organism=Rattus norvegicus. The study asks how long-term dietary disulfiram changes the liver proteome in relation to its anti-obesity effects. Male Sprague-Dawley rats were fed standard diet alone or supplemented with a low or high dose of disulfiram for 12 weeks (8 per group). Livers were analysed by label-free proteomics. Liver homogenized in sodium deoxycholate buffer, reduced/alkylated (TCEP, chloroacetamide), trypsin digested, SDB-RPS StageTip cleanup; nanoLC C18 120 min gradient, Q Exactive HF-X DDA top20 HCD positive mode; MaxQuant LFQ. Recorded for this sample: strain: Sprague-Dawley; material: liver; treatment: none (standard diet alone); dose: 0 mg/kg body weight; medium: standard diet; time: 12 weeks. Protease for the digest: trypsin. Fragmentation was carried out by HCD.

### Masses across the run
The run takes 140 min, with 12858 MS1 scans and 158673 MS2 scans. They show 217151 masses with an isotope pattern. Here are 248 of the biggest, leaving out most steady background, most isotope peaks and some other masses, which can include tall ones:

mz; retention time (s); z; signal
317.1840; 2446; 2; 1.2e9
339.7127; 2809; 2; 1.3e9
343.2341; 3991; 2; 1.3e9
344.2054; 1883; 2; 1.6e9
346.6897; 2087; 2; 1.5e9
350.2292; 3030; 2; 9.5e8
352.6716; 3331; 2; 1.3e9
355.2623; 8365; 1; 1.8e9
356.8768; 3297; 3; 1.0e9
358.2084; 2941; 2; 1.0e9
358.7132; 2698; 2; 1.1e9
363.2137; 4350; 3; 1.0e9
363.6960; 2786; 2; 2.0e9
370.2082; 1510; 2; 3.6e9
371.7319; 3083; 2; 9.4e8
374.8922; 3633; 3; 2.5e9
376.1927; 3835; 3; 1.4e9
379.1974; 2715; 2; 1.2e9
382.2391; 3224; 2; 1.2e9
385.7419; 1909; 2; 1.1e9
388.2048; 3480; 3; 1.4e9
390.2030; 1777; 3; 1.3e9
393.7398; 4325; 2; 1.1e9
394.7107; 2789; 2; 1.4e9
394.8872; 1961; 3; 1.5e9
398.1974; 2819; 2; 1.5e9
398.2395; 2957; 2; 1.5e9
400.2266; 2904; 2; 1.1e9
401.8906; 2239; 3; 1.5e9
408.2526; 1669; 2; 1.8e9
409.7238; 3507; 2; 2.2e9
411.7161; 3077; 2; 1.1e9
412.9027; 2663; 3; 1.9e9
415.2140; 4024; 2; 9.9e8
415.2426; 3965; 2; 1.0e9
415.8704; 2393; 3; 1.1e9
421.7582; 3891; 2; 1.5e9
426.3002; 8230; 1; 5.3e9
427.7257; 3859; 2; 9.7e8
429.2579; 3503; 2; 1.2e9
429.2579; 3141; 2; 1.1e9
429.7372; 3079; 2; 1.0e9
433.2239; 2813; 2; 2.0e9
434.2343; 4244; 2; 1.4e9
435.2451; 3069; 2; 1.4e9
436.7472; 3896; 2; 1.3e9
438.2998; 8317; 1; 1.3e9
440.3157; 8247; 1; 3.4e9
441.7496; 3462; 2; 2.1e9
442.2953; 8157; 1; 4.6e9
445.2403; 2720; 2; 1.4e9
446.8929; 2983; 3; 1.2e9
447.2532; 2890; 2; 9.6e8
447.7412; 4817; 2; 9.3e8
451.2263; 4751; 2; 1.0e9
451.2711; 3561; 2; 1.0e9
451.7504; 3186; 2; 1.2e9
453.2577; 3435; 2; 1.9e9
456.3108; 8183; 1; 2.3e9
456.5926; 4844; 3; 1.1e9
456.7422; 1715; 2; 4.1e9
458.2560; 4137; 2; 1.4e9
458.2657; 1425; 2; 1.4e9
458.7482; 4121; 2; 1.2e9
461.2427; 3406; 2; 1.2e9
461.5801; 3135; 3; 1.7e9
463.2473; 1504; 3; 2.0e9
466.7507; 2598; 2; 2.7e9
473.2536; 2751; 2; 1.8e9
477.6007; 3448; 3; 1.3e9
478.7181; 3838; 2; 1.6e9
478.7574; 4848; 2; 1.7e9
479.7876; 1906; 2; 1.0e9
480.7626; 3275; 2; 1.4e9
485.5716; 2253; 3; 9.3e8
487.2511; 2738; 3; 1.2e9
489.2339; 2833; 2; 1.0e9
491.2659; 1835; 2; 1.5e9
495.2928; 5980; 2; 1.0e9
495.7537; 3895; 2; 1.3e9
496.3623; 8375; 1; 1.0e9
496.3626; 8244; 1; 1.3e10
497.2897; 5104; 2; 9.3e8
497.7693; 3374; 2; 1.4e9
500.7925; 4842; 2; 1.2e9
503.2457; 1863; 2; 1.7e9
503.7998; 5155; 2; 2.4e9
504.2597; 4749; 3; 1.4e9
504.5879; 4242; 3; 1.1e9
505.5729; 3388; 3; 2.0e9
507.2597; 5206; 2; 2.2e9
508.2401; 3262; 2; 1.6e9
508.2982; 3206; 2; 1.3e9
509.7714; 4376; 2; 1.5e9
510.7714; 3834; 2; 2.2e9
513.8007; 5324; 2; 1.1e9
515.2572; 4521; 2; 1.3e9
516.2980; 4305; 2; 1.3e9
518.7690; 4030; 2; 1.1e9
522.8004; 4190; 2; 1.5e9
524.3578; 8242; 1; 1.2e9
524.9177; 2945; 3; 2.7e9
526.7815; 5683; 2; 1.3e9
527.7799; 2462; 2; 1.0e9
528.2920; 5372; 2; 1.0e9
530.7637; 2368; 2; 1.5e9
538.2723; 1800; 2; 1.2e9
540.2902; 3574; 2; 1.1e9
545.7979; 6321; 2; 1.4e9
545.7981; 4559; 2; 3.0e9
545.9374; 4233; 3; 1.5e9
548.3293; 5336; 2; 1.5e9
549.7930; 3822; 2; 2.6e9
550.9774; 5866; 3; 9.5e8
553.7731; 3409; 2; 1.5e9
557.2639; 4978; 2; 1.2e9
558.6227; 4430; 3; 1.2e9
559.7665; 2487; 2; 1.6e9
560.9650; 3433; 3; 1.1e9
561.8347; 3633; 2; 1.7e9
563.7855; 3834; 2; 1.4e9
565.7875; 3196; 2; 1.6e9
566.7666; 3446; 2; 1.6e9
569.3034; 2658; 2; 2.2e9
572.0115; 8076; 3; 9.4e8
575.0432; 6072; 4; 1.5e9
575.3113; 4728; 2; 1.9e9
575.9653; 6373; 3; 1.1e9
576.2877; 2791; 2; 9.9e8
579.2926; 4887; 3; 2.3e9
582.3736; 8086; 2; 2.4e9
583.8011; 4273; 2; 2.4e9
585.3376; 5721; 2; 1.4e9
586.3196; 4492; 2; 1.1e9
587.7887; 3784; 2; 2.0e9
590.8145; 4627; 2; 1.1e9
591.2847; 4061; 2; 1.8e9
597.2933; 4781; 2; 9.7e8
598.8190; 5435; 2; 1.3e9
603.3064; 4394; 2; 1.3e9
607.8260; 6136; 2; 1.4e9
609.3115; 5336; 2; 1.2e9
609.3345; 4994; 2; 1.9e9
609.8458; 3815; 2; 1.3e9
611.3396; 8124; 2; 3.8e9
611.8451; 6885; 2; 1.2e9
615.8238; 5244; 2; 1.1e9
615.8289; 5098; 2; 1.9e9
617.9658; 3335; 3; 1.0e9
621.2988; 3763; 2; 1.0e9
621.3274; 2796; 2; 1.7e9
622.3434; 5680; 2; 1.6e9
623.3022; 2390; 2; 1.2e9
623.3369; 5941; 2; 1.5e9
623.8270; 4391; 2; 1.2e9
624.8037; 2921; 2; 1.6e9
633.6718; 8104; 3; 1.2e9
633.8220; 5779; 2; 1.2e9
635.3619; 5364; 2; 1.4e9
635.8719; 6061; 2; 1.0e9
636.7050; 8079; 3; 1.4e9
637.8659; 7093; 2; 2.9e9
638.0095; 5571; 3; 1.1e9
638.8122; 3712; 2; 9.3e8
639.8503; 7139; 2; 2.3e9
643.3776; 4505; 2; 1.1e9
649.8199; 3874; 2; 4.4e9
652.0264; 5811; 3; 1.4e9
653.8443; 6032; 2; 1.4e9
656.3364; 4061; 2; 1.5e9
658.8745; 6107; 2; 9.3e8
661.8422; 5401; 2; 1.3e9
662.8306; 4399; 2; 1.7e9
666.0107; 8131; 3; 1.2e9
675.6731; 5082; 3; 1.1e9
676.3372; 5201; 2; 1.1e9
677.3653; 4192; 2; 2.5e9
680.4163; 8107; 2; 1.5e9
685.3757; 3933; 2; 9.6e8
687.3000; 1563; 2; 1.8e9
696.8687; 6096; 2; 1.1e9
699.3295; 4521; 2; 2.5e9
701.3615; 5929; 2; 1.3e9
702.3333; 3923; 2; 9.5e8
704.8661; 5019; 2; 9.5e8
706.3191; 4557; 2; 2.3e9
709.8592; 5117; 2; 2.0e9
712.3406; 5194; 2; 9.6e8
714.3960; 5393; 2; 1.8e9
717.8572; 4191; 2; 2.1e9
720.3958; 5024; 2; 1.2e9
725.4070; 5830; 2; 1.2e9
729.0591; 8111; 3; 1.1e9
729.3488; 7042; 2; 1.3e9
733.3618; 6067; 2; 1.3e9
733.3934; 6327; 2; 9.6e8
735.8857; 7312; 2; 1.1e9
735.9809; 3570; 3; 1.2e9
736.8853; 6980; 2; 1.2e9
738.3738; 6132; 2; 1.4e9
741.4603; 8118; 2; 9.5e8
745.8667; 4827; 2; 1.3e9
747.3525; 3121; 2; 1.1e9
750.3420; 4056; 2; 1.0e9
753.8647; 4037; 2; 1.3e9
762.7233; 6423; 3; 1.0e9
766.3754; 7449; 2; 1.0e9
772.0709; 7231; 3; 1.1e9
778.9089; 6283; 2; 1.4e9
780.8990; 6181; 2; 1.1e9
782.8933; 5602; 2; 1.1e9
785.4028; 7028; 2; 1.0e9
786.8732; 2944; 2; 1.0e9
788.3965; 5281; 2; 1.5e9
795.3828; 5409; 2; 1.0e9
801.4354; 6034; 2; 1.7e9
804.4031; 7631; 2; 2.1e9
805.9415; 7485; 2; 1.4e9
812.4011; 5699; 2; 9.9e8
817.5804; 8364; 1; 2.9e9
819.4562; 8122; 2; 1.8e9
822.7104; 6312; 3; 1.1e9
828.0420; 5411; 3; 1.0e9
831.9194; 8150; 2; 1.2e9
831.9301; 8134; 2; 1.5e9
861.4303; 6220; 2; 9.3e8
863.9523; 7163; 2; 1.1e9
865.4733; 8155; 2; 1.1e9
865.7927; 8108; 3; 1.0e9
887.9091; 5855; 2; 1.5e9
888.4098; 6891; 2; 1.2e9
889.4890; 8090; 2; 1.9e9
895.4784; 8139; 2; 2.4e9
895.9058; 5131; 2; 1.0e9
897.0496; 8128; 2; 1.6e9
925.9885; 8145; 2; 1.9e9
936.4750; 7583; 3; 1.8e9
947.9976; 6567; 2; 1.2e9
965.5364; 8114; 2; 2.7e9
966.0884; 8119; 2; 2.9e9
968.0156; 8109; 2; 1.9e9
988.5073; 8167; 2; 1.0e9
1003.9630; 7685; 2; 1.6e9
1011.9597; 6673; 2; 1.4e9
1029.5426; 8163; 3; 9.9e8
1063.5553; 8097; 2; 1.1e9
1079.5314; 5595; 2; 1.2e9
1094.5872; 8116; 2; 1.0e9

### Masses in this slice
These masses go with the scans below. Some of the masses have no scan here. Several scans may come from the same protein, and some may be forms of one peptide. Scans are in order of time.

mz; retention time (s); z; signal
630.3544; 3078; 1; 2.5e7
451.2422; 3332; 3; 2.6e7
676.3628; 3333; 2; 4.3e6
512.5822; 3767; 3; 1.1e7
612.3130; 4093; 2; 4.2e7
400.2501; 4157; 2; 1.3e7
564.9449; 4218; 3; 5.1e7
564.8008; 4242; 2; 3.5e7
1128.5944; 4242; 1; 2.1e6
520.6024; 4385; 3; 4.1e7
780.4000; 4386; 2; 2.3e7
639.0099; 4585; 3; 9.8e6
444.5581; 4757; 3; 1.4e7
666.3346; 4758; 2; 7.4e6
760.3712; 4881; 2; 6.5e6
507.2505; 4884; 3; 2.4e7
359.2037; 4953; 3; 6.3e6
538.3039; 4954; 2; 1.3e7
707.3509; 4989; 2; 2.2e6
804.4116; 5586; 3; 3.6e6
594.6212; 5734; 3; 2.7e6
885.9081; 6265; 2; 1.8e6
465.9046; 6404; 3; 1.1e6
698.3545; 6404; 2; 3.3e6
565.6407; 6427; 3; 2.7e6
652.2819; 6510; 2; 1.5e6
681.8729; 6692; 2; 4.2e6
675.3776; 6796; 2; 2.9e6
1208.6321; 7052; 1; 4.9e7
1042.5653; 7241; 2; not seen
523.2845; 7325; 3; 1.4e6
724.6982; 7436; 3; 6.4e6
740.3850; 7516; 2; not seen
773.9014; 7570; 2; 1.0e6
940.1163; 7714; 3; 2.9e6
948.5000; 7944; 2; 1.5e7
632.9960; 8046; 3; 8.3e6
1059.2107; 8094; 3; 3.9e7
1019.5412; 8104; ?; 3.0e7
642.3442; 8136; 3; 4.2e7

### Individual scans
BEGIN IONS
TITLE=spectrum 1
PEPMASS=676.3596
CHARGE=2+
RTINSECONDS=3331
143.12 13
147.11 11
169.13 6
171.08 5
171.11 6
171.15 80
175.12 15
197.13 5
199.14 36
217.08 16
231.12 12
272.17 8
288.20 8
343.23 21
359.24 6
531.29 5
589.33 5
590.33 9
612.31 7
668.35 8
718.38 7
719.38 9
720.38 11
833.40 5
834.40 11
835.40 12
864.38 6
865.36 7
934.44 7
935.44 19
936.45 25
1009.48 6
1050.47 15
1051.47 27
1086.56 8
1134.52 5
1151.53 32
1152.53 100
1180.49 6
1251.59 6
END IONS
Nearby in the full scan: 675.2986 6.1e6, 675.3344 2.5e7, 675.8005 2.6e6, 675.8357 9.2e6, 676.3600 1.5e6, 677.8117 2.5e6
Putative IDs: {"KHNNWDLTPVK": "high"}
Protein: Serum paraoxonase/lactonase 3 (Pon3, Q68FP2)
Ions assigned: y3 (343.23), y1 (147.11), y9 (1086.56), y10(2+) (612.31), b8 (1009.48)
Further peaks fit a co-eluting peptide: VVTDTDETELAR [z=2] - y1 (175.12), b2 (199.14), y3 (359.24), y5 (589.33), y6 (718.38), y7 (833.40), y8 (934.44)

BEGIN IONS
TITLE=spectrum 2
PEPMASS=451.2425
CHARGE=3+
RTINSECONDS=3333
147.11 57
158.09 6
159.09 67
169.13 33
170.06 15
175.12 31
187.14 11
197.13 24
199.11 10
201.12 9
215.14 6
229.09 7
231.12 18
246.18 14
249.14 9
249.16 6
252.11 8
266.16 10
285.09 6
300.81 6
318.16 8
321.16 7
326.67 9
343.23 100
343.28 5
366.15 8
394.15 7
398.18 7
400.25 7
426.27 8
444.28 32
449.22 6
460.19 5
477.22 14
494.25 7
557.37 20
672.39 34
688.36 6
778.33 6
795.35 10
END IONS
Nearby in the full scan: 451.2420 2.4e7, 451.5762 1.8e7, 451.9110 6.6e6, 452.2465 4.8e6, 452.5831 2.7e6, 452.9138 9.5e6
Putative IDs: {"KHNNWDLTPVK": "very high"}
Protein: Serum paraoxonase/lactonase 3 (Pon3, Q68FP2)
Ions assigned: y3 (343.23), W immonium (159.09), y1 (147.11), y6 (672.39), int. PV-CO (169.13), y4 (444.28), int. PV (197.13), y5 (557.37), y2 (246.18), b4-NH3 (477.22), int. LT-CO (187.14), b6 (795.35), int. TP (199.11), b2 (266.16), b2-NH3 (249.14), y4-H2O (426.27), int. HN (252.11), int. HNN (366.15), int. NN (229.09), b4 (494.25), b6(2+) (398.18), int. LT (215.14), b6-NH3 (778.33)

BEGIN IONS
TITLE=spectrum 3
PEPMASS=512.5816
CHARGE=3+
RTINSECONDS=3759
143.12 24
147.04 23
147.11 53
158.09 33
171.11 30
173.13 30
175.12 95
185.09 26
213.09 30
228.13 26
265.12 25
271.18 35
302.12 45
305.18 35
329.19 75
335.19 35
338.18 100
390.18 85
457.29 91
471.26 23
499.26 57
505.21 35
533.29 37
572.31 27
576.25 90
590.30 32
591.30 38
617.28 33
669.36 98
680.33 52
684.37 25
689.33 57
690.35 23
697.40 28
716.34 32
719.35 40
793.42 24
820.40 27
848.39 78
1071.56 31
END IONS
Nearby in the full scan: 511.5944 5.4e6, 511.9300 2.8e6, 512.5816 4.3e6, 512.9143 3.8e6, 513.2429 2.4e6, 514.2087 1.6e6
Putative IDs: {"YPGM[Oxidation]PSFAPDKPGR": "high"}
Protein: Serum paraoxonase/lactonase 3 (Pon3, Q68FP2)
Ions assigned: y6 (669.36), y1 (175.12), y4 (457.29), y3 (329.19), int. PGM[Oxidation] (302.12), y6(2+) (335.19), y1-NH3 (158.09), y10 (1071.56), y5 (572.31)

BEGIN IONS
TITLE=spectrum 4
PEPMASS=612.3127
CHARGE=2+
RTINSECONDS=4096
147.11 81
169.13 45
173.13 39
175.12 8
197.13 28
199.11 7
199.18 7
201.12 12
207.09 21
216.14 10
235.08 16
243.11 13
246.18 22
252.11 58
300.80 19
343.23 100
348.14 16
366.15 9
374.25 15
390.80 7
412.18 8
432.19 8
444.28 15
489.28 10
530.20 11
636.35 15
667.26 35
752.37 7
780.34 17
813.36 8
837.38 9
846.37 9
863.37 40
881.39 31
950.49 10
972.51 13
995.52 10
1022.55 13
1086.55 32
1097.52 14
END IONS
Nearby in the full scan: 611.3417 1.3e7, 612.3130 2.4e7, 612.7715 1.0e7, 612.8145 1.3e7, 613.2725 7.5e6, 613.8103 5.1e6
Relative to scan 1, the neutral mass is about 128.09 Da lighter. Shared peaks include that scan's y1 and y3. Moved by the same mass: that scan's b8 to 881.39 (b7 here).
Putative IDs: {"HNNWDLTPVK": "very high"}
Protein: Serum paraoxonase/lactonase 3 (Pon3, Q68FP2)
Ions assigned: y3 (343.23), y1 (147.11), b2 (252.11), int. PV-CO (169.13), b5 (667.26), b7 (881.39), int. PV (197.13), y2 (246.18), b6 (780.34), b2-NH3 (235.08), b3-H2O (348.14), y4 (444.28), y8 (972.51), int. NNWD (530.20), b3 (366.15), int. TP (199.11)

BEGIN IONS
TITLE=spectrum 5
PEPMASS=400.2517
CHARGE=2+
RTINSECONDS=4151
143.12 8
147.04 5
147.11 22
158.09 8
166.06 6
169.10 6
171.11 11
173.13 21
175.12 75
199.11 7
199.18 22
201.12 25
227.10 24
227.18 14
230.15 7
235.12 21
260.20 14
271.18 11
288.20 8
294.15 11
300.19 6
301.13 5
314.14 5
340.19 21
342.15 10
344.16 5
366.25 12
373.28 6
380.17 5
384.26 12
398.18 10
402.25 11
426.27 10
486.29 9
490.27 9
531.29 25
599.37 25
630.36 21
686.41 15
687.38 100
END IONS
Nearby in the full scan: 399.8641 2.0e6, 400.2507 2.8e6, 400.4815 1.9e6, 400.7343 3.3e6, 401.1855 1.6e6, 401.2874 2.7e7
Putative IDs: {"ISPEILK": "high", "LSPELLK": "very low"}
Mass alone cannot separate the I and L versions.
Protein: Phosphoglycerate mutase (Bpgm, F7F6N0)
Ions assigned for the first candidate: y5 (599.37), b2 (201.12), y1 (147.11), a2 (173.13), int. PEI (340.19), y6 (686.41), y2 (260.20), y5(2+) (300.19), y3 (373.28), int. SPE (314.14)

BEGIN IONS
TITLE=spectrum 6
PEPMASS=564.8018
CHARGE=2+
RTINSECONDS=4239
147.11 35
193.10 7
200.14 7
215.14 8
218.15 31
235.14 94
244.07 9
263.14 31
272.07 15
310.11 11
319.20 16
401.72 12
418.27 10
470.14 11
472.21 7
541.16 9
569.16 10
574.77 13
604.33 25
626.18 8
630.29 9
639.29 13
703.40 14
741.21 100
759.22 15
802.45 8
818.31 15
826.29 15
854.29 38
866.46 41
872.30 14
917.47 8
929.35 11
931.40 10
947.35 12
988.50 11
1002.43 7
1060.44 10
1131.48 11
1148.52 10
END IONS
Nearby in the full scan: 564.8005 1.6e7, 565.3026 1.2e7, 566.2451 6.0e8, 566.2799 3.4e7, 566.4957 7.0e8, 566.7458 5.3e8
Putative IDs: {"YVYVADVTAK": "very high"}
Protein: Serum paraoxonase/lactonase 3 (Pon3, Q68FP2)
Ions assigned: a2 (235.14), y8 (866.46), y1 (147.11), y2 (218.15), b2 (263.14), y6 (604.33), y3 (319.20), y7 (703.40), y4 (418.27), y2-H2O (200.14)

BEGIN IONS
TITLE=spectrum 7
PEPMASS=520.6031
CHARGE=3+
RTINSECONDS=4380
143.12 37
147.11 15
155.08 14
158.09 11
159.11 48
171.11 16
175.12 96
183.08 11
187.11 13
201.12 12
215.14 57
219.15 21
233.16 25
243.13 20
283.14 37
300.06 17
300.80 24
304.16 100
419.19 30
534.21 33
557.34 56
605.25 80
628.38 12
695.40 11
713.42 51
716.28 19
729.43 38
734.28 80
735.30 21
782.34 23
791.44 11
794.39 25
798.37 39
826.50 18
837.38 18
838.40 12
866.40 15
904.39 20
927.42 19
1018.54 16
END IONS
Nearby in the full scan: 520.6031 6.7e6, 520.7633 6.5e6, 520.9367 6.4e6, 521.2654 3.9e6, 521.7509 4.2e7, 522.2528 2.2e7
Putative IDs: {"KILDSVGIEADDER": "very high"}
Protein: Large ribosomal subunit protein P2 (Rplp2, P02401)
Ions assigned: y2 (304.16), y1 (175.12), y5 (605.25), y6 (734.28), int. IE-CO (215.14), b5 (557.34), b7 (713.42), int. SV-CO (159.11), int. GI-CO (143.12), y4 (534.21), y3 (419.19), y8 (904.39), int. IE (243.13), y6-H2O (716.28), b8 (826.50), int. GI (171.11), int. SV (187.11), b7-H2O (695.40), y1-NH3 (158.09)

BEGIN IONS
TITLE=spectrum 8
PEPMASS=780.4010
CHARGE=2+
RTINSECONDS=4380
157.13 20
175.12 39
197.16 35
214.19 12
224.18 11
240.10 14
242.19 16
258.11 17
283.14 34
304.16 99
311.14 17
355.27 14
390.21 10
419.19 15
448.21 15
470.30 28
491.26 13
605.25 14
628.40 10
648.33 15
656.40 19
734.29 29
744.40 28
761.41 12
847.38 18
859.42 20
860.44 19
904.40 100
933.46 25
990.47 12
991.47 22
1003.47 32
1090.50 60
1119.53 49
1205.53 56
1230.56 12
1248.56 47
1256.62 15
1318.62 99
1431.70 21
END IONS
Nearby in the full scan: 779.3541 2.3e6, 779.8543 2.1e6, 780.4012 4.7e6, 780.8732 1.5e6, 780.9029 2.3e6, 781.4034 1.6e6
Same neutral mass as scan 7, at another charge and at about the same time. Shared peaks include that scan's y1, y2, y3, y5, y6 and y8.
Putative IDs: {"KILDSVGIEADDER": "very high"}
Protein: Large ribosomal subunit protein P2 (Rplp2, P02401)
Ions assigned: y8 (904.40), y2 (304.16), y12 (1318.62), y10 (1090.50), y11 (1205.53), y1 (175.12), y9 (1003.47), y6 (734.29), b4 (470.30), y13 (1431.70), b6 (656.40), y7 (847.38), b2 (242.19), y3 (419.19), y5 (605.25), b3 (355.27), a2 (214.19), b2-H2O (224.18), a6 (628.40)

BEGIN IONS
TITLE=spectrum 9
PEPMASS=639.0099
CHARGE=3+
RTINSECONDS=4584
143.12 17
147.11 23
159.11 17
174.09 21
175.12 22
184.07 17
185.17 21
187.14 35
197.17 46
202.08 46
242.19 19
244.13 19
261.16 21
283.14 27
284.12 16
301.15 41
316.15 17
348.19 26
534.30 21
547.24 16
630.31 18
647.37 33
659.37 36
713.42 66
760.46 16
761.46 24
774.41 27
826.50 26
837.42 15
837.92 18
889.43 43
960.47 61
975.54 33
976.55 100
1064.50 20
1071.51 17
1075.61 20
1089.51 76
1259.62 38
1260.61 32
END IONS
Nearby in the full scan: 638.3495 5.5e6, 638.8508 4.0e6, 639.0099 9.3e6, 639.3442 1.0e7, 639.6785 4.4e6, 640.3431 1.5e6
Against scan 7, the neutral mass is about 355.22 Da heavier. The peaks in common include scan 7's b7 and b8. Shifted by that mass: scan 7's y2 to 659.37 (y5 here), y3 to 774.41 (y6 here), y4 to 889.43 (y7 here), y5 to 960.47 (y8 here), y6 to 1089.51 (y9 here).
Putative IDs: {"KILDSVGIEADDERLNK": "very high"}
Protein: Large ribosomal subunit protein P2 (Rplp2, P02401)
Ions assigned: y9 (1089.51), b7 (713.42), y8 (960.47), y7 (889.43), y11 (1259.62), y5 (659.37), y6 (774.41), b8 (826.50), y1 (147.11), y2 (261.16), b2 (242.19), y2-NH3 (244.13), y15(2+)+i (837.92), y11(2+) (630.31), int. LDS (316.15), y9-H2O (1071.51), y15(2+) (837.42)
Further peaks fit a co-eluting peptide: NSVSQISVLSGGK [z=2] - b2 (202.08), b3 (301.15), y4 (348.19), y7 (647.37), y10 (975.54)

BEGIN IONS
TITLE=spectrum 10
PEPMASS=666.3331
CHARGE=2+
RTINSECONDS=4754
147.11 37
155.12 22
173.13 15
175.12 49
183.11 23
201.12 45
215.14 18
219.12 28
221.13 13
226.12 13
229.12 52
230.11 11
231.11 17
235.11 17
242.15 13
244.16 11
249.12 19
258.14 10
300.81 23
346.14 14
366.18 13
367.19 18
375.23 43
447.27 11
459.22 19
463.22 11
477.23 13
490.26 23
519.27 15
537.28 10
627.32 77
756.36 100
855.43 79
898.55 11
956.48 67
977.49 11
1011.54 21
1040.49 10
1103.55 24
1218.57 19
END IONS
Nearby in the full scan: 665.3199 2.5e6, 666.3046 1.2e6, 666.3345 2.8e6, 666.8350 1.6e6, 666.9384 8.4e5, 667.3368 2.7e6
Putative IDs: {"LDFTVEHDSLR": "very high"}
Protein: Similar to pM5 protein; DNA segment, Chr 7, ERATO Doi 156, expressed (Predicted) (Nomo1, A6JBA9)
Ions assigned: y6 (756.36), y7 (855.43), y5 (627.32), y8 (956.48), b2 (229.12), y1 (175.12), a2 (201.12), y3 (375.23), y9 (1103.55), y4 (490.26), b4-H2O (459.22), int. FT (249.12), y10 (1218.57), int. FT-H2O (231.11), b4 (477.23), int. FT-CO (221.13), int. VEH (366.18), int. DFTV (463.22)

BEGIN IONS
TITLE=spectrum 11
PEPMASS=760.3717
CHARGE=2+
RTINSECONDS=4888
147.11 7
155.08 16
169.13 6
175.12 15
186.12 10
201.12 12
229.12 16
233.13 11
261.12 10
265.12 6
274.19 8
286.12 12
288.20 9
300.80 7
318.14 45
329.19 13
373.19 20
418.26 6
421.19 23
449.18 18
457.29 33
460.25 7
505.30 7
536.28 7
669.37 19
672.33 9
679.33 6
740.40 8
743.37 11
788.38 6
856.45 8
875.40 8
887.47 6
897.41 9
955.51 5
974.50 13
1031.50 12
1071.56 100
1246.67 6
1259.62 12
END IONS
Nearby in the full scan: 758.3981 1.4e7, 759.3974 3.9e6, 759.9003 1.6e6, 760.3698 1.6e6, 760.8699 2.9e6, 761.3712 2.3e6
Compared with scan 3, this peptide measures about 15.99 Da lighter. Shared peaks include scan 3's y1, y3, y4, y6 and y10.
Putative IDs: {"YPGMPSFAPDKPGR": "very high"}
Protein: Serum paraoxonase/lactonase 3 (Pon3, Q68FP2)
Ions assigned: y10 (1071.56), b3 (318.14), y4 (457.29), a4 (421.19), y6 (669.37), b4 (449.18), int. PG (155.08), y1 (175.12), y3 (329.19), y9 (974.50), int. PGM (286.12), y12 (1259.62), a2 (233.13), b2 (261.12), y7 (740.40), y10(2+) (536.28), y8 (887.47)

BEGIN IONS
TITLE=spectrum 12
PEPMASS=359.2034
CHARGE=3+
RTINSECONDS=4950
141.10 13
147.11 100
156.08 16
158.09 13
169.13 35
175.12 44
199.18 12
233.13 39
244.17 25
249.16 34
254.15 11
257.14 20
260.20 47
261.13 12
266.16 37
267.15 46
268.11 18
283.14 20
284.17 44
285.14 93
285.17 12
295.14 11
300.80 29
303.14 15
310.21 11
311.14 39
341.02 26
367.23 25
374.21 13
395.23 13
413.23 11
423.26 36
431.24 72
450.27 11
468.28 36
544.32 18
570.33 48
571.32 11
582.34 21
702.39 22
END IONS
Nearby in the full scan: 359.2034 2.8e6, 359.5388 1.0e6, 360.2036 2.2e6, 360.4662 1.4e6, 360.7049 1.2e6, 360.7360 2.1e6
Putative IDs: {"M[Oxidation]LIGTIFHK": "very high"}
Protein: Serum paraoxonase/lactonase 3 (Pon3, Q68FP2)
Ions assigned: y1 (147.11), y2 (284.17), a2 (233.13), y2-H2O (266.16), b5-CH4SO (468.28), b4-CH4SO (367.23), y6 (702.39), y4 (544.32), b3 (374.21), b2 (261.13), y3-H2O (413.23), b3-CH4SO (310.21)

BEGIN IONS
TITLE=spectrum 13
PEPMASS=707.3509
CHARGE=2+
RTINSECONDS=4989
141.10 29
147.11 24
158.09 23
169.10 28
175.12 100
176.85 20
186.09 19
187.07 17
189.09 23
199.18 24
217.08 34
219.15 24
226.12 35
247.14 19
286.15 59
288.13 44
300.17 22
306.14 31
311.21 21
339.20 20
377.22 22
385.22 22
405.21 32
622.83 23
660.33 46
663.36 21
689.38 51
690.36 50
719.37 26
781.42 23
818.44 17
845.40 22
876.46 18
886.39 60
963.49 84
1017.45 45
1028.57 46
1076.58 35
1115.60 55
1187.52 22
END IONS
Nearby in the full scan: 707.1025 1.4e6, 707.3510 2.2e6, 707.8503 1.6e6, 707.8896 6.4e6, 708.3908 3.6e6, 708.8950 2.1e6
Putative IDs: {"ILDSVGIEADDE[Dehydrated]R": "very low"}
Protein: Large ribosomal subunit protein P2 (Rplp2, P02401), if the peptide is right
Ions assigned: y1 (175.12), y8 (886.39), y2 (286.15), a2 (199.18), y1-NH3 (158.09), y11 (1187.52)

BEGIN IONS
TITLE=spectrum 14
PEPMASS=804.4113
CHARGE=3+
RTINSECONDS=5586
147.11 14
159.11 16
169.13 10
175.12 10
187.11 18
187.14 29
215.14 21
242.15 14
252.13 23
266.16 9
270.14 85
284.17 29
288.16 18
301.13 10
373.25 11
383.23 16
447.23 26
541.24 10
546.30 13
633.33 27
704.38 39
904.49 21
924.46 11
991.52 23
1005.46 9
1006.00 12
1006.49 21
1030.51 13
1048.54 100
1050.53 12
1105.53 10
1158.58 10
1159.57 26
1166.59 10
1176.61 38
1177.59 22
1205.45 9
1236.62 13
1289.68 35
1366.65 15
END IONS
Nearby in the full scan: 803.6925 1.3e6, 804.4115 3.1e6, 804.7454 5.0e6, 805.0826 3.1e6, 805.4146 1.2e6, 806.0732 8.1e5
Putative IDs: {"VSTLYSNNGSVLQGSTVASVYHK": "very high"}
Protein: Serum paraoxonase/lactonase 3 (Pon3, Q68FP2)
Ions assigned: y10 (1048.54), b3-H2O (270.14), y6 (704.38), y11 (1176.61), y12 (1289.68), y2 (284.17), int. TL-CO (187.14), y5 (633.33), y3 (447.23), y11-NH3 (1159.57), y9 (991.52), y8 (904.49), int. TL (215.14), b2 (187.11), b3 (288.16), a2 (159.11), b4-H2O (383.23), int. LQ (242.15), y1 (147.11), y4 (546.30), y19(2+) (1006.00), y18(2+) (924.46), y11-H2O (1158.58), b11-NH3 (1105.53), int. YH (301.13), b10-H2O (1005.46), y2-H2O (266.16)

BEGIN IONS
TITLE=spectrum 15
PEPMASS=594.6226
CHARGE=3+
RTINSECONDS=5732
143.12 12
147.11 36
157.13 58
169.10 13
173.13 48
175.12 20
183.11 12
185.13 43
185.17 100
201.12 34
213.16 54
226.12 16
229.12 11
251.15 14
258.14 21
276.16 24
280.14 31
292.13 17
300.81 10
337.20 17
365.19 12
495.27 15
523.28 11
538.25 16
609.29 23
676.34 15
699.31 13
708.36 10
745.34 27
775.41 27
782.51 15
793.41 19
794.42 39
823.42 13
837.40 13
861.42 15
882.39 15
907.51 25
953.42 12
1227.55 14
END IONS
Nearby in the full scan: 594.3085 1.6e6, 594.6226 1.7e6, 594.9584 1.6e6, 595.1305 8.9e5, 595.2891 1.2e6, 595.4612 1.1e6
Putative IDs: {"ALVTVETDAHGSFC[Carbamidomethyl]FK": "high"}
Protein: Similar to pM5 protein; DNA segment, Chr 7, ERATO Doi 156, expressed (Predicted) (Nomo1, A6JBA9)
Ions assigned: a2 (157.13), b2 (185.13), y1 (147.11), y6 (745.34), int. GSF (292.13), y7 (882.39), y12(2+) (699.31), y8 (953.42)

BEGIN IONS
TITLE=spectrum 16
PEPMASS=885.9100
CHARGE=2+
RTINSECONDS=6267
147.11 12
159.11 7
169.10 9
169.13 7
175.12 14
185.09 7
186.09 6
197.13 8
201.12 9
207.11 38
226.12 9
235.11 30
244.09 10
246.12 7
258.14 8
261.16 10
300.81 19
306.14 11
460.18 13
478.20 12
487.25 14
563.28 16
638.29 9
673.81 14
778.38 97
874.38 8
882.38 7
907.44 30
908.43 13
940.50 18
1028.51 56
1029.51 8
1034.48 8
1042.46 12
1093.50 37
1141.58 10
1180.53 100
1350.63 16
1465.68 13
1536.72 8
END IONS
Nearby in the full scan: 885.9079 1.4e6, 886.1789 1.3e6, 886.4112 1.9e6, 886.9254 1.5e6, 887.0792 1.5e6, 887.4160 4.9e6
Putative IDs: {"SFADGISWEPQYNTR": "very high"}
Protein: Carotenoid-cleaving dioxygenase, mitochondrial (Bco2, A3KN98)
Ions assigned: y9 (1180.53), y6 (778.38), a2 (207.11), y8 (1093.50), b2 (235.11), y7 (907.44), y11 (1350.63), y1 (175.12), b5-H2O (460.18), y12 (1465.68), b5 (478.20), b3 (306.14), int. ADG (244.09), int. IS (201.12), int. PQ (226.12), y13 (1536.72), int. GIS (258.14)

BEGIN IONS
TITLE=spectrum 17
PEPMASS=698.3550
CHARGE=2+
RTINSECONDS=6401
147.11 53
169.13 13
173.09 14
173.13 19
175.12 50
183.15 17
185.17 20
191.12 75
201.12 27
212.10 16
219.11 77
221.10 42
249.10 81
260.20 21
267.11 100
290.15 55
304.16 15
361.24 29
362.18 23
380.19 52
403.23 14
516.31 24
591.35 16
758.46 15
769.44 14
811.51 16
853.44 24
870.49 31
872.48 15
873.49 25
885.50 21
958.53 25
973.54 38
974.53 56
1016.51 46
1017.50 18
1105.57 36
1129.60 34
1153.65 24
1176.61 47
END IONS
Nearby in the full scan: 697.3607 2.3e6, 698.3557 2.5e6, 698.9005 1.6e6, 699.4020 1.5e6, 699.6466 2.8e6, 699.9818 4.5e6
Putative IDs: {"EHLYFDMVTIK": "very high"}
Protein: Similar to pM5 protein; DNA segment, Chr 7, ERATO Doi 156, expressed (Predicted) (Nomo1, A6JBA9)
Ions assigned: b2 (267.11), b2-H2O (249.10), y1 (147.11), b3 (380.19), y8 (1016.51), y9 (1129.60), y3 (361.24), y7 (853.44), b3-H2O (362.18), y2 (260.20), y5 (591.35)

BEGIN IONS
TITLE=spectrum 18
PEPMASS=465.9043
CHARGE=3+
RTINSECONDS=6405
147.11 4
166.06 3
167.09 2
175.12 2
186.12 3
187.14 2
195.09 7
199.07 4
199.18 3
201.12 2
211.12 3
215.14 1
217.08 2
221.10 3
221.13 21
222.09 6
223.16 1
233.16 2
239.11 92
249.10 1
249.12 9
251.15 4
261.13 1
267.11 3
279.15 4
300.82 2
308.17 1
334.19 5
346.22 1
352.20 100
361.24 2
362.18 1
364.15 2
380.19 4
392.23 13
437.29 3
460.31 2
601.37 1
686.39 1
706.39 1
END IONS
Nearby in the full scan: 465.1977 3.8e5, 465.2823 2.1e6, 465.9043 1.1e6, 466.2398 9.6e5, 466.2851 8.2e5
Same neutral mass as scan 17, in a different charge state and at about the same time. The peaks in common include that scan's b2, b3, y1 and y3.
Putative IDs: {"EHLYFDMVTIK": "very high"}
Protein: Similar to pM5 protein; DNA segment, Chr 7, ERATO Doi 156, expressed (Predicted) (Nomo1, A6JBA9)
Ions assigned: a3 (352.20), a2 (239.11), y1 (147.11), b3 (380.19), int. HL (251.15), b2 (267.11), y4 (460.31), int. TI-CO (187.14), y3 (361.24), int. VT (201.12), int. TI (215.14), b3-H2O (362.18), b2-H2O (249.10), int. HL-CO (223.16), y6 (706.39)

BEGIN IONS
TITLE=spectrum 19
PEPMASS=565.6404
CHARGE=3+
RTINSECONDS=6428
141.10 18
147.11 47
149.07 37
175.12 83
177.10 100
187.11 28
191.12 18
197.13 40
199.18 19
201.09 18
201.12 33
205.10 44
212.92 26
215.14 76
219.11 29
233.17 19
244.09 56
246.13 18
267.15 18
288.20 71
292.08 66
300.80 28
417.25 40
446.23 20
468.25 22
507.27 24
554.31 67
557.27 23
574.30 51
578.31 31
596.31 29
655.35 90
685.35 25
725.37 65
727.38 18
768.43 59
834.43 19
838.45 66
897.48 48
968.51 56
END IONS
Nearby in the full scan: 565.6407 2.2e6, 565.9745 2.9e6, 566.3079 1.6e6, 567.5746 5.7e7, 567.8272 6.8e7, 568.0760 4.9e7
Putative IDs: {"ELKDQIAELTHELR": "very high"}
Protein: Ecotropic viral integration site 5 (Evi5, A0A8I5ZM01)
Ions assigned: y5 (655.35), y1 (175.12), a2 (215.14), y2 (288.20), y4 (554.31), y6 (768.43), int. DQ (244.09), y8 (968.51), y7 (897.48), y3 (417.25), b5-H2O (596.31), b4-H2O (468.25), int. AE (201.09), b6 (727.38)
Further peaks fit a co-eluting peptide: MC[Carbamidomethyl]LFAGFQR [z=2] - b2 (292.08), y4 (507.27), y5 (578.31), y6 (725.37), y7 (838.45)

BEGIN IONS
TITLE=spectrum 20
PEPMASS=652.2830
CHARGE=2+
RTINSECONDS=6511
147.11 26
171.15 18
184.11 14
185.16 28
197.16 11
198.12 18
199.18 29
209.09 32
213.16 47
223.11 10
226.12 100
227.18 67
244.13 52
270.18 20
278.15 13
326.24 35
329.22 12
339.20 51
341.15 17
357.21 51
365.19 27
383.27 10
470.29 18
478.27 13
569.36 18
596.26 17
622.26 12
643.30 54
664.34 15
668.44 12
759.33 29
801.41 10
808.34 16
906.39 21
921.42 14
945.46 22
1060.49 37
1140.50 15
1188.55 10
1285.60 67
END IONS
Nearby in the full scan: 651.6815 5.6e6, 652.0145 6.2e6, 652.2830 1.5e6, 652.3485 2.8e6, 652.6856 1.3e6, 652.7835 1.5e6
Putative IDs: {"YSFFYGC[Carbamidomethyl]GFR": "high"}
Protein: Carotenoid-cleaving dioxygenase, mitochondrial (Bco2, A3KN98)
Ions assigned: y6 (759.33), y7 (906.39), y5 (596.26), y9 (1140.50), a2 (223.11)

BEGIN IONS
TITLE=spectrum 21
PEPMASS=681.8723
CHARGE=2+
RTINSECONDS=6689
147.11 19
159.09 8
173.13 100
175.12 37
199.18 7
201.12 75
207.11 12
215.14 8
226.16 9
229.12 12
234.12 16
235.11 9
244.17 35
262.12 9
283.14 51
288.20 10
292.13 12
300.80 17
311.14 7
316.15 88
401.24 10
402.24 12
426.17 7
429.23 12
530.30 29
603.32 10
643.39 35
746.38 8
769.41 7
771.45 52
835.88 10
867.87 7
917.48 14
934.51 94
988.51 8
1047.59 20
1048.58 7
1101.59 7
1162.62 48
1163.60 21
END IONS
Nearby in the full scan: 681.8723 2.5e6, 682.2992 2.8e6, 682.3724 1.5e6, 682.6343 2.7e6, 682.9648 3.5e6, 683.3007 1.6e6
Putative IDs: {"SLDIYQLQNLR": "very high"}
Protein: Carotenoid-cleaving dioxygenase, mitochondrial (Bco2, A3KN98)
Ions assigned: a2 (173.13), y7 (934.51), b3 (316.15), b2 (201.12), y6 (771.45), y9 (1162.62), y1 (175.12), y5 (643.39), y4 (530.30), y8 (1047.59), y7-NH3 (917.48), int. LD (229.12), y3 (402.24), int. YQ (292.13), b4 (429.23), y2 (288.20), a4 (401.24)

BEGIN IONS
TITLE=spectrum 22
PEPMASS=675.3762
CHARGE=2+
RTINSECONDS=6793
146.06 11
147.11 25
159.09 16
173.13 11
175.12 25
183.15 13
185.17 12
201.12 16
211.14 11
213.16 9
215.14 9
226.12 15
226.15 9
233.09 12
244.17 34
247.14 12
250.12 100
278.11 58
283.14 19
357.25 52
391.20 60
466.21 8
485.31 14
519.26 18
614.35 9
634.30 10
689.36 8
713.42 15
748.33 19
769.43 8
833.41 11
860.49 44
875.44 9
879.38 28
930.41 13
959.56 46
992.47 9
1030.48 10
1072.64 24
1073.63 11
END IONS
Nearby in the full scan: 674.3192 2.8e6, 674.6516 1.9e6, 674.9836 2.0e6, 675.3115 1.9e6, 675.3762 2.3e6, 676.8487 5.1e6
Putative IDs: {"NYIVFVEQPLK": "very high"}
Protein: Carotenoid-cleaving dioxygenase, mitochondrial (Bco2, A3KN98)
Ions assigned: a2 (250.12), b3 (391.20), b2 (278.11), y3 (357.25), y8 (959.56), y7 (860.49), y1 (147.11), y9 (1072.64), y6 (713.42), int. QP (226.12), y4 (485.31), int. PL-CO (183.15), int. VF (247.14), int. IV-CO (185.17), int. PL (211.14), int. IV (213.16), y5 (614.35)
Further peaks fit a co-eluting peptide: AQEHIFGM[Oxidation]VLMNDWSAR [z=3] - y1 (175.12), b4 (466.21), y4 (519.26), y6 (748.33), y7 (879.38), b8 (930.41)

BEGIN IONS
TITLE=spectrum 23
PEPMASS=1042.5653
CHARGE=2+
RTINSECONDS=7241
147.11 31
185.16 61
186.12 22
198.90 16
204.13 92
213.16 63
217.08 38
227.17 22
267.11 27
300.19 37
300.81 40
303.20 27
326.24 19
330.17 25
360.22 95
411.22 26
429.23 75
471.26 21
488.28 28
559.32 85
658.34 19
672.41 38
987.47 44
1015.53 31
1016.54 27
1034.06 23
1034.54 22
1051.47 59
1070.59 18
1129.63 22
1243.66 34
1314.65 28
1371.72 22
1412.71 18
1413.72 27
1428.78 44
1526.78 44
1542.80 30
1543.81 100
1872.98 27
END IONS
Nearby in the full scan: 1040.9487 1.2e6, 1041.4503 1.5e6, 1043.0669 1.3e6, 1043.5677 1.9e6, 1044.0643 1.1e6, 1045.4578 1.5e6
Putative IDs: {"VISELNGKN[Deamidated]IEDVIAQGVGK": "moderate"}
Protein: Large ribosomal subunit protein P2 (Rplp2, P02401), if the peptide is right
Ions assigned: y4 (360.22), y2 (204.13), y6 (559.32), b4 (429.23), b2 (213.16), a2 (185.16), y14 (1428.78), int. SE (217.08), y7 (672.41), b3 (300.19), y12 (1243.66), y1 (147.11), y10 (1015.53), y15 (1542.80), y5 (488.28), b13+i (1413.72), y3 (303.20), b4-H2O (411.22), int. ISE (330.17), prec-NH3(2+) (1034.06), y2-H2O (186.12), y13 (1371.72), y5-NH3 (471.26), b13 (1412.71)

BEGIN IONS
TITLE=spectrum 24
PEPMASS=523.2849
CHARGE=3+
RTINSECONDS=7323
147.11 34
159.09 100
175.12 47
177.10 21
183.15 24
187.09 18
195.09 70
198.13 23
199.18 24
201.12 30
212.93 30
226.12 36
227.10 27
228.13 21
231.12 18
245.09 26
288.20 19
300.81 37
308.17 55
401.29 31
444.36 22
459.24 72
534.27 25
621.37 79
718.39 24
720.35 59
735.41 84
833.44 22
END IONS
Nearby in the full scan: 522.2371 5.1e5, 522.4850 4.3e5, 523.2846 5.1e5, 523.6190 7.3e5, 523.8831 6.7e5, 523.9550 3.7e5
Putative IDs: {"GHIPEWLNGYLLR": "very high"}
Protein: Carotenoid-cleaving dioxygenase, mitochondrial (Bco2, A3KN98)
Ions assigned: W immonium (159.09), y6 (735.41), y5 (621.37), b2 (195.09), b6 (720.35), b3 (308.17), y1 (175.12), y3 (401.29), int. PE (227.10), b5 (534.27), y6-NH3 (718.39), b7 (833.44), int. LN (228.13), y2 (288.20)

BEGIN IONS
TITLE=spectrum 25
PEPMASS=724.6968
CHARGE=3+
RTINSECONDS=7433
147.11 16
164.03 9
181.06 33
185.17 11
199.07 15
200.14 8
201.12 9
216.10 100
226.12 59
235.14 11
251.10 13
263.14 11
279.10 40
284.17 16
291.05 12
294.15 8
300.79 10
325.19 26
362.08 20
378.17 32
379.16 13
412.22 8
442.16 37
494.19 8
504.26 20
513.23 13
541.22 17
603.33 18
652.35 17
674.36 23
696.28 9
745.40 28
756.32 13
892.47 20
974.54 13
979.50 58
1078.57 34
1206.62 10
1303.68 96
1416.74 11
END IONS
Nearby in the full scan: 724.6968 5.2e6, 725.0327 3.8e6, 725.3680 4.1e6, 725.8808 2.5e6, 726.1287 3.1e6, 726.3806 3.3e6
Putative IDs: {"SQYDYVLPQVSFAAVGYHK": "very high"}
Protein: Similar to pM5 protein; DNA segment, Chr 7, ERATO Doi 156, expressed (Predicted) (Nomo1, A6JBA9)
Ions assigned: b2 (216.10), y12 (1303.68), int. PQ (226.12), y9 (979.50), int. YD (279.10), int. YDY (442.16), y10 (1078.57), int. DYV (378.17), y7 (745.40), int. PQV (325.19), y6 (674.36), y4 (504.26), y8 (892.47), y5 (603.33), y12(2+) (652.35), y2 (284.17), y1 (147.11), b2-NH3 (199.07), b6 (756.32), int. YD-CO (251.10), b3 (379.16), y13 (1416.74), int. YV (263.14), int. YV-CO (235.14), y11 (1206.62), b4 (494.19), int. PQVS (412.22)

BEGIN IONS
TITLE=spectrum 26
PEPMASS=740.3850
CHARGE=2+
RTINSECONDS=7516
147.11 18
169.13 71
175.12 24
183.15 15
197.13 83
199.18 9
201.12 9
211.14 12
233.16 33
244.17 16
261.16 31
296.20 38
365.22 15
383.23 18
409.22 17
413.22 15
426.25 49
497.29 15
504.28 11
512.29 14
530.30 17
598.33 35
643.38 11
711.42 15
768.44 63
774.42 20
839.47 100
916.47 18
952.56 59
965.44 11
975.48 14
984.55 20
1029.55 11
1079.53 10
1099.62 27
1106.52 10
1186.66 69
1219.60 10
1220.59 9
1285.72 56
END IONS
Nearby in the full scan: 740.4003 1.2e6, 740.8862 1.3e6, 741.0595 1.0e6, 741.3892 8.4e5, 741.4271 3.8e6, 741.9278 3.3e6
Putative IDs: {"IFLMDLNEPYPK": "high"}
Protein: Serum paraoxonase/lactonase 3 (Pon3, Q68FP2)
Ions assigned: a2 (233.16), b2 (261.16), y1 (147.11), y2 (244.17), y8 (975.48), y4 (504.28), y9 (1106.52), y10 (1219.60)

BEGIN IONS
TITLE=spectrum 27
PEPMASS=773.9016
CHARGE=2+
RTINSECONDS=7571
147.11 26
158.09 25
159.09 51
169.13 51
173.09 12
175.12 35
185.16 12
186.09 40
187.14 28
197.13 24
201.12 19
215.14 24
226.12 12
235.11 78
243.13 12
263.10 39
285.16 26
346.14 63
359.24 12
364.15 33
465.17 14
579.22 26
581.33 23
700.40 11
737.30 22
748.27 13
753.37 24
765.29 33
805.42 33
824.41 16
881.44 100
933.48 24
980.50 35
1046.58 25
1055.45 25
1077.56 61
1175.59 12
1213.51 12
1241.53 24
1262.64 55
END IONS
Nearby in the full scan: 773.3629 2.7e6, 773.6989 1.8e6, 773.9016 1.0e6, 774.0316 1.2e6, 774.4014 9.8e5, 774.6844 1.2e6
Putative IDs: {"NAVSELQGELMSIR": "very high"}
Protein: Ecotropic viral integration site 5 (Evi5, A0A8I5ZM01)
Ions assigned: y11 (1262.64), b2 (186.09), y1 (175.12), y7 (805.42), b3 (285.16), y9 (1046.58), a2 (158.09), y8 (933.48), y10 (1175.59)

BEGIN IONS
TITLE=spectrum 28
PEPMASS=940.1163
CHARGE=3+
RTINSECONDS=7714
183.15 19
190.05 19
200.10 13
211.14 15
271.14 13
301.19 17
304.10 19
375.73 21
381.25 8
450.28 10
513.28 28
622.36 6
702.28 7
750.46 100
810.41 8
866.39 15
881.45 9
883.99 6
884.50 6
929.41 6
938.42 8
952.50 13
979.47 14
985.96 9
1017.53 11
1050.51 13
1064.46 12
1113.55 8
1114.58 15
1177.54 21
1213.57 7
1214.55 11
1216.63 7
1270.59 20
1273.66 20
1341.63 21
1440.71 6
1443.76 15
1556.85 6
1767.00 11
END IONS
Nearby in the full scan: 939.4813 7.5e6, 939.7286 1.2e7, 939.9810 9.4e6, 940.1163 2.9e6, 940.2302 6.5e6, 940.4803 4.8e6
Putative IDs: {"AQALEISDGFDQDSLNPHGISTFIDK": "low"}
Protein: Serum paraoxonase/lactonase 3 (Pon3, Q68FP2), if the peptide is right
Ions assigned: b24-NH3(2+) (1270.59), y10 (1114.58), b3 (271.14), b2 (200.10), y9 (1017.53), b8-H2O (810.41), b23-H2O(2+) (1213.57)

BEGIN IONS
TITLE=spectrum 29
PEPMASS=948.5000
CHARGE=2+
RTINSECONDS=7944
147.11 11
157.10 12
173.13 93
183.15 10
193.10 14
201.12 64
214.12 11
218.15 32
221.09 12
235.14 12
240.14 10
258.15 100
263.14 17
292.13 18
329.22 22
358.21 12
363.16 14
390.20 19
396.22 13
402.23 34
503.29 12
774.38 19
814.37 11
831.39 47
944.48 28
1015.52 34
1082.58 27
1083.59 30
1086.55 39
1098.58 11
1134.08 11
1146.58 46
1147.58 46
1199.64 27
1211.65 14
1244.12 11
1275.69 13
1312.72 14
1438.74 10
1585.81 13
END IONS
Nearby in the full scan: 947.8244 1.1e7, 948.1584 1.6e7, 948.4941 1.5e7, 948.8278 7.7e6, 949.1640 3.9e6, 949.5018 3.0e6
Putative IDs: {"YVASYLLAALGGNSNPSAK": "very high"}
Protein: Large ribosomal subunit protein P2 (Rplp2, P02401)
Ions assigned: int. VAS (258.15), y2-NH3 (201.12), y9 (831.39), y12 (1086.55), y4 (402.23), y11 (1015.52), y2 (218.15), y10 (944.48), y13 (1199.64), y8 (774.38), b2 (263.14), y14 (1312.72), a2 (235.14), y1 (147.11), y9-NH3 (814.37), int. VAS-H2O (240.14)

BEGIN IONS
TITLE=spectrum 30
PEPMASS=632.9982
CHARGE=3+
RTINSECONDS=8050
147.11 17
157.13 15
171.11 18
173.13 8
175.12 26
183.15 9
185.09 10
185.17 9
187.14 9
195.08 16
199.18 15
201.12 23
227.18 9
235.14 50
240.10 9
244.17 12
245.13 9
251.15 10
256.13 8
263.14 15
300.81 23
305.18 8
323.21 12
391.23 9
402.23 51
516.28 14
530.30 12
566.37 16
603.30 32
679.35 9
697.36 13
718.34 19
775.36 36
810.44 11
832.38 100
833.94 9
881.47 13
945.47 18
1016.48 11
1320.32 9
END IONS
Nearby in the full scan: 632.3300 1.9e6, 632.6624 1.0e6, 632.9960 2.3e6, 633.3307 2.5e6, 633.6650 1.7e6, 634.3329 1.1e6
Relative to scan 29, the neutral mass is about 0.99 Da heavier. The peaks in common include scan 29's b2, y1 and y4. Moved by the same mass: that scan's y8 to 775.36, y9 to 832.38, y10 to 945.47.
Putative IDs: {"YVASYLLAALGGN[Deamidated]SNPSAK": "very high"}
Protein: Large ribosomal subunit protein P2 (Rplp2, P02401)
Ions assigned: y9 (832.38), y4 (402.23), a2 (235.14), y8 (775.36), y6 (603.30), y2-NH3 (201.12), y7 (718.34), int. VA (171.11), y10 (945.47), y1 (147.11), b2 (263.14), int. LL-CO (199.18), y5 (516.28), b8 (881.47), b6 (697.36), b7 (810.44), int. PS (185.09), int. LL (227.18), b2-H2O (245.13), b6-H2O (679.35), int. PSA (256.13), y3 (305.18)

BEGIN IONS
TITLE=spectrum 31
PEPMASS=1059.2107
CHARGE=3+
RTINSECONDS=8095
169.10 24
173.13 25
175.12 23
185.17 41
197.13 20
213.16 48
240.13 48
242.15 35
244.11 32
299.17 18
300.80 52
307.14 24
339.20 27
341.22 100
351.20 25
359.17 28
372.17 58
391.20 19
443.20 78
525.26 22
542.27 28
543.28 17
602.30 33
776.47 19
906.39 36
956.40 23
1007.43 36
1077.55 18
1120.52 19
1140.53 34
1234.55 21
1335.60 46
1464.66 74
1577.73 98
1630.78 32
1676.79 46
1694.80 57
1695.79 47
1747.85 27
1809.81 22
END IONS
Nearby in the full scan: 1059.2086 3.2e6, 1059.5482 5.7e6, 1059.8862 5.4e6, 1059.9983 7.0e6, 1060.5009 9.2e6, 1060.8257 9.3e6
Putative IDs: {"VIQLGTLVDNLTVDPATGDILAGC[Carbamidomethyl]HPNPM[Oxidation]K": "high"}
Protein: Serum paraoxonase/lactonase 3 (Pon3, Q68FP2)
Ions assigned: b3 (341.22), y16 (1694.80), b2 (213.16), y16-H2O (1676.79), a2 (185.17), int. LAG (242.15), y10 (1140.53), y5 (602.30), y8 (956.40), y17 (1809.81), y3 (391.20), int. QLG (299.17)

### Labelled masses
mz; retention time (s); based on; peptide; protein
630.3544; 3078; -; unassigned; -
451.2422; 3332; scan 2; KHNNWDLTPVK; Pon3
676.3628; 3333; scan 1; KHNNWDLTPVK; Pon3
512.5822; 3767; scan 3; YPGM[Oxidation]PSFAPDKPGR; Pon3
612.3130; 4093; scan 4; HNNWDLTPVK; Pon3
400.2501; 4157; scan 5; ISPEILK; Bpgm
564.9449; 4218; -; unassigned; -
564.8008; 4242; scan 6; YVYVADVTAK; Pon3
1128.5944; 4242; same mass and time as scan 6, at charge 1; YVYVADVTAK; Pon3
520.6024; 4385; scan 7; KILDSVGIEADDER; Rplp2
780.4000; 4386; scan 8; KILDSVGIEADDER; Rplp2
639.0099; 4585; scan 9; KILDSVGIEADDERLNK; Rplp2
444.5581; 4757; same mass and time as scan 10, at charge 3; LDFTVEHDSLR; Nomo1
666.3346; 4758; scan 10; LDFTVEHDSLR; Nomo1
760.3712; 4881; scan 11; YPGMPSFAPDKPGR; Pon3
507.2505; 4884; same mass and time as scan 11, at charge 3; YPGMPSFAPDKPGR; Pon3
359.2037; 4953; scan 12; M[Oxidation]LIGTIFHK; Pon3
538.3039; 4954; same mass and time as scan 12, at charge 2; M[Oxidation]LIGTIFHK; Pon3
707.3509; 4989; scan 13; ILDSVGIEADDE[Dehydrated]R (only a guess); Rplp2, if the peptide is right
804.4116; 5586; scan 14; VSTLYSNNGSVLQGSTVASVYHK; Pon3
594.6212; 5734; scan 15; ALVTVETDAHGSFC[Carbamidomethyl]FK; Nomo1
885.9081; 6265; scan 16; SFADGISWEPQYNTR; Bco2
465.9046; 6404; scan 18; EHLYFDMVTIK; Nomo1
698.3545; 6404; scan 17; EHLYFDMVTIK; Nomo1
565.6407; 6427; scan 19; ELKDQIAELTHELR; Evi5
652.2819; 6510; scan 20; YSFFYGC[Carbamidomethyl]GFR; Bco2
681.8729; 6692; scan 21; SLDIYQLQNLR; Bco2
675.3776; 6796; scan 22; NYIVFVEQPLK; Bco2
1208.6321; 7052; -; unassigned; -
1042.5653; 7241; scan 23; VISELNGKN[Deamidated]IEDVIAQGVGK (uncertain); Rplp2, if the peptide is right
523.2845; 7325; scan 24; GHIPEWLNGYLLR; Bco2
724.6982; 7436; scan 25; SQYDYVLPQVSFAAVGYHK; Nomo1
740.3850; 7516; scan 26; IFLMDLNEPYPK; Pon3
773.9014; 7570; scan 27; NAVSELQGELMSIR; Evi5
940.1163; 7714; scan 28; AQALEISDGFDQDSLNPHGISTFIDK (uncertain); Pon3, if the peptide is right
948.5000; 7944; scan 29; YVASYLLAALGGNSNPSAK; Rplp2
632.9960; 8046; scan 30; YVASYLLAALGGN[Deamidated]SNPSAK; Rplp2
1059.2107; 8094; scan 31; VIQLGTLVDNLTVDPATGDILAGC[Carbamidomethyl]HPNPM[Oxidation]K; Pon3
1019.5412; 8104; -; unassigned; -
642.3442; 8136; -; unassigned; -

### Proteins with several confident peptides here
- Scans 1, 2, 3, 4, 6, 11, 12, 14, 26 and 31: 8 peptides of Serum paraoxonase/lactonase 3 (Pon3, Q68FP2). These scans cover residues 71-96, 233-242, 249-289, 316-338 and 340-348 of its 354 residues. Scan 28 may belong here too.
- Scans 7, 8, 9, 29 and 30: 3 peptides of Large ribosomal subunit protein P2 (Rplp2, P02401). These scans cover residues 3-21 and 25-41 of its 115 residues. Scans 13 and 23 may belong here too.
- Scans 10, 15, 17, 18 and 25: 4 peptides of Similar to pM5 protein; DNA segment, Chr 7, ERATO Doi 156, expressed (Predicted) (Nomo1, A6JBA9). These scans cover residues 301-311, 374-384, 433-448 and 1113-1131 of its 1214 residues.
- Scans 16, 20, 21, 22 and 24: 5 peptides of Carotenoid-cleaving dioxygenase, mitochondrial (Bco2, A3KN98). These scans cover residues 31-43, 246-256, 271-285, 333-343 and 431-440 of its 532 residues.
- Scans 19 and 27: 2 peptides of Ecotropic viral integration site 5 (Evi5, A0A8I5ZM01). These scans cover residues 645-658 and 783-796 of its 897 residues.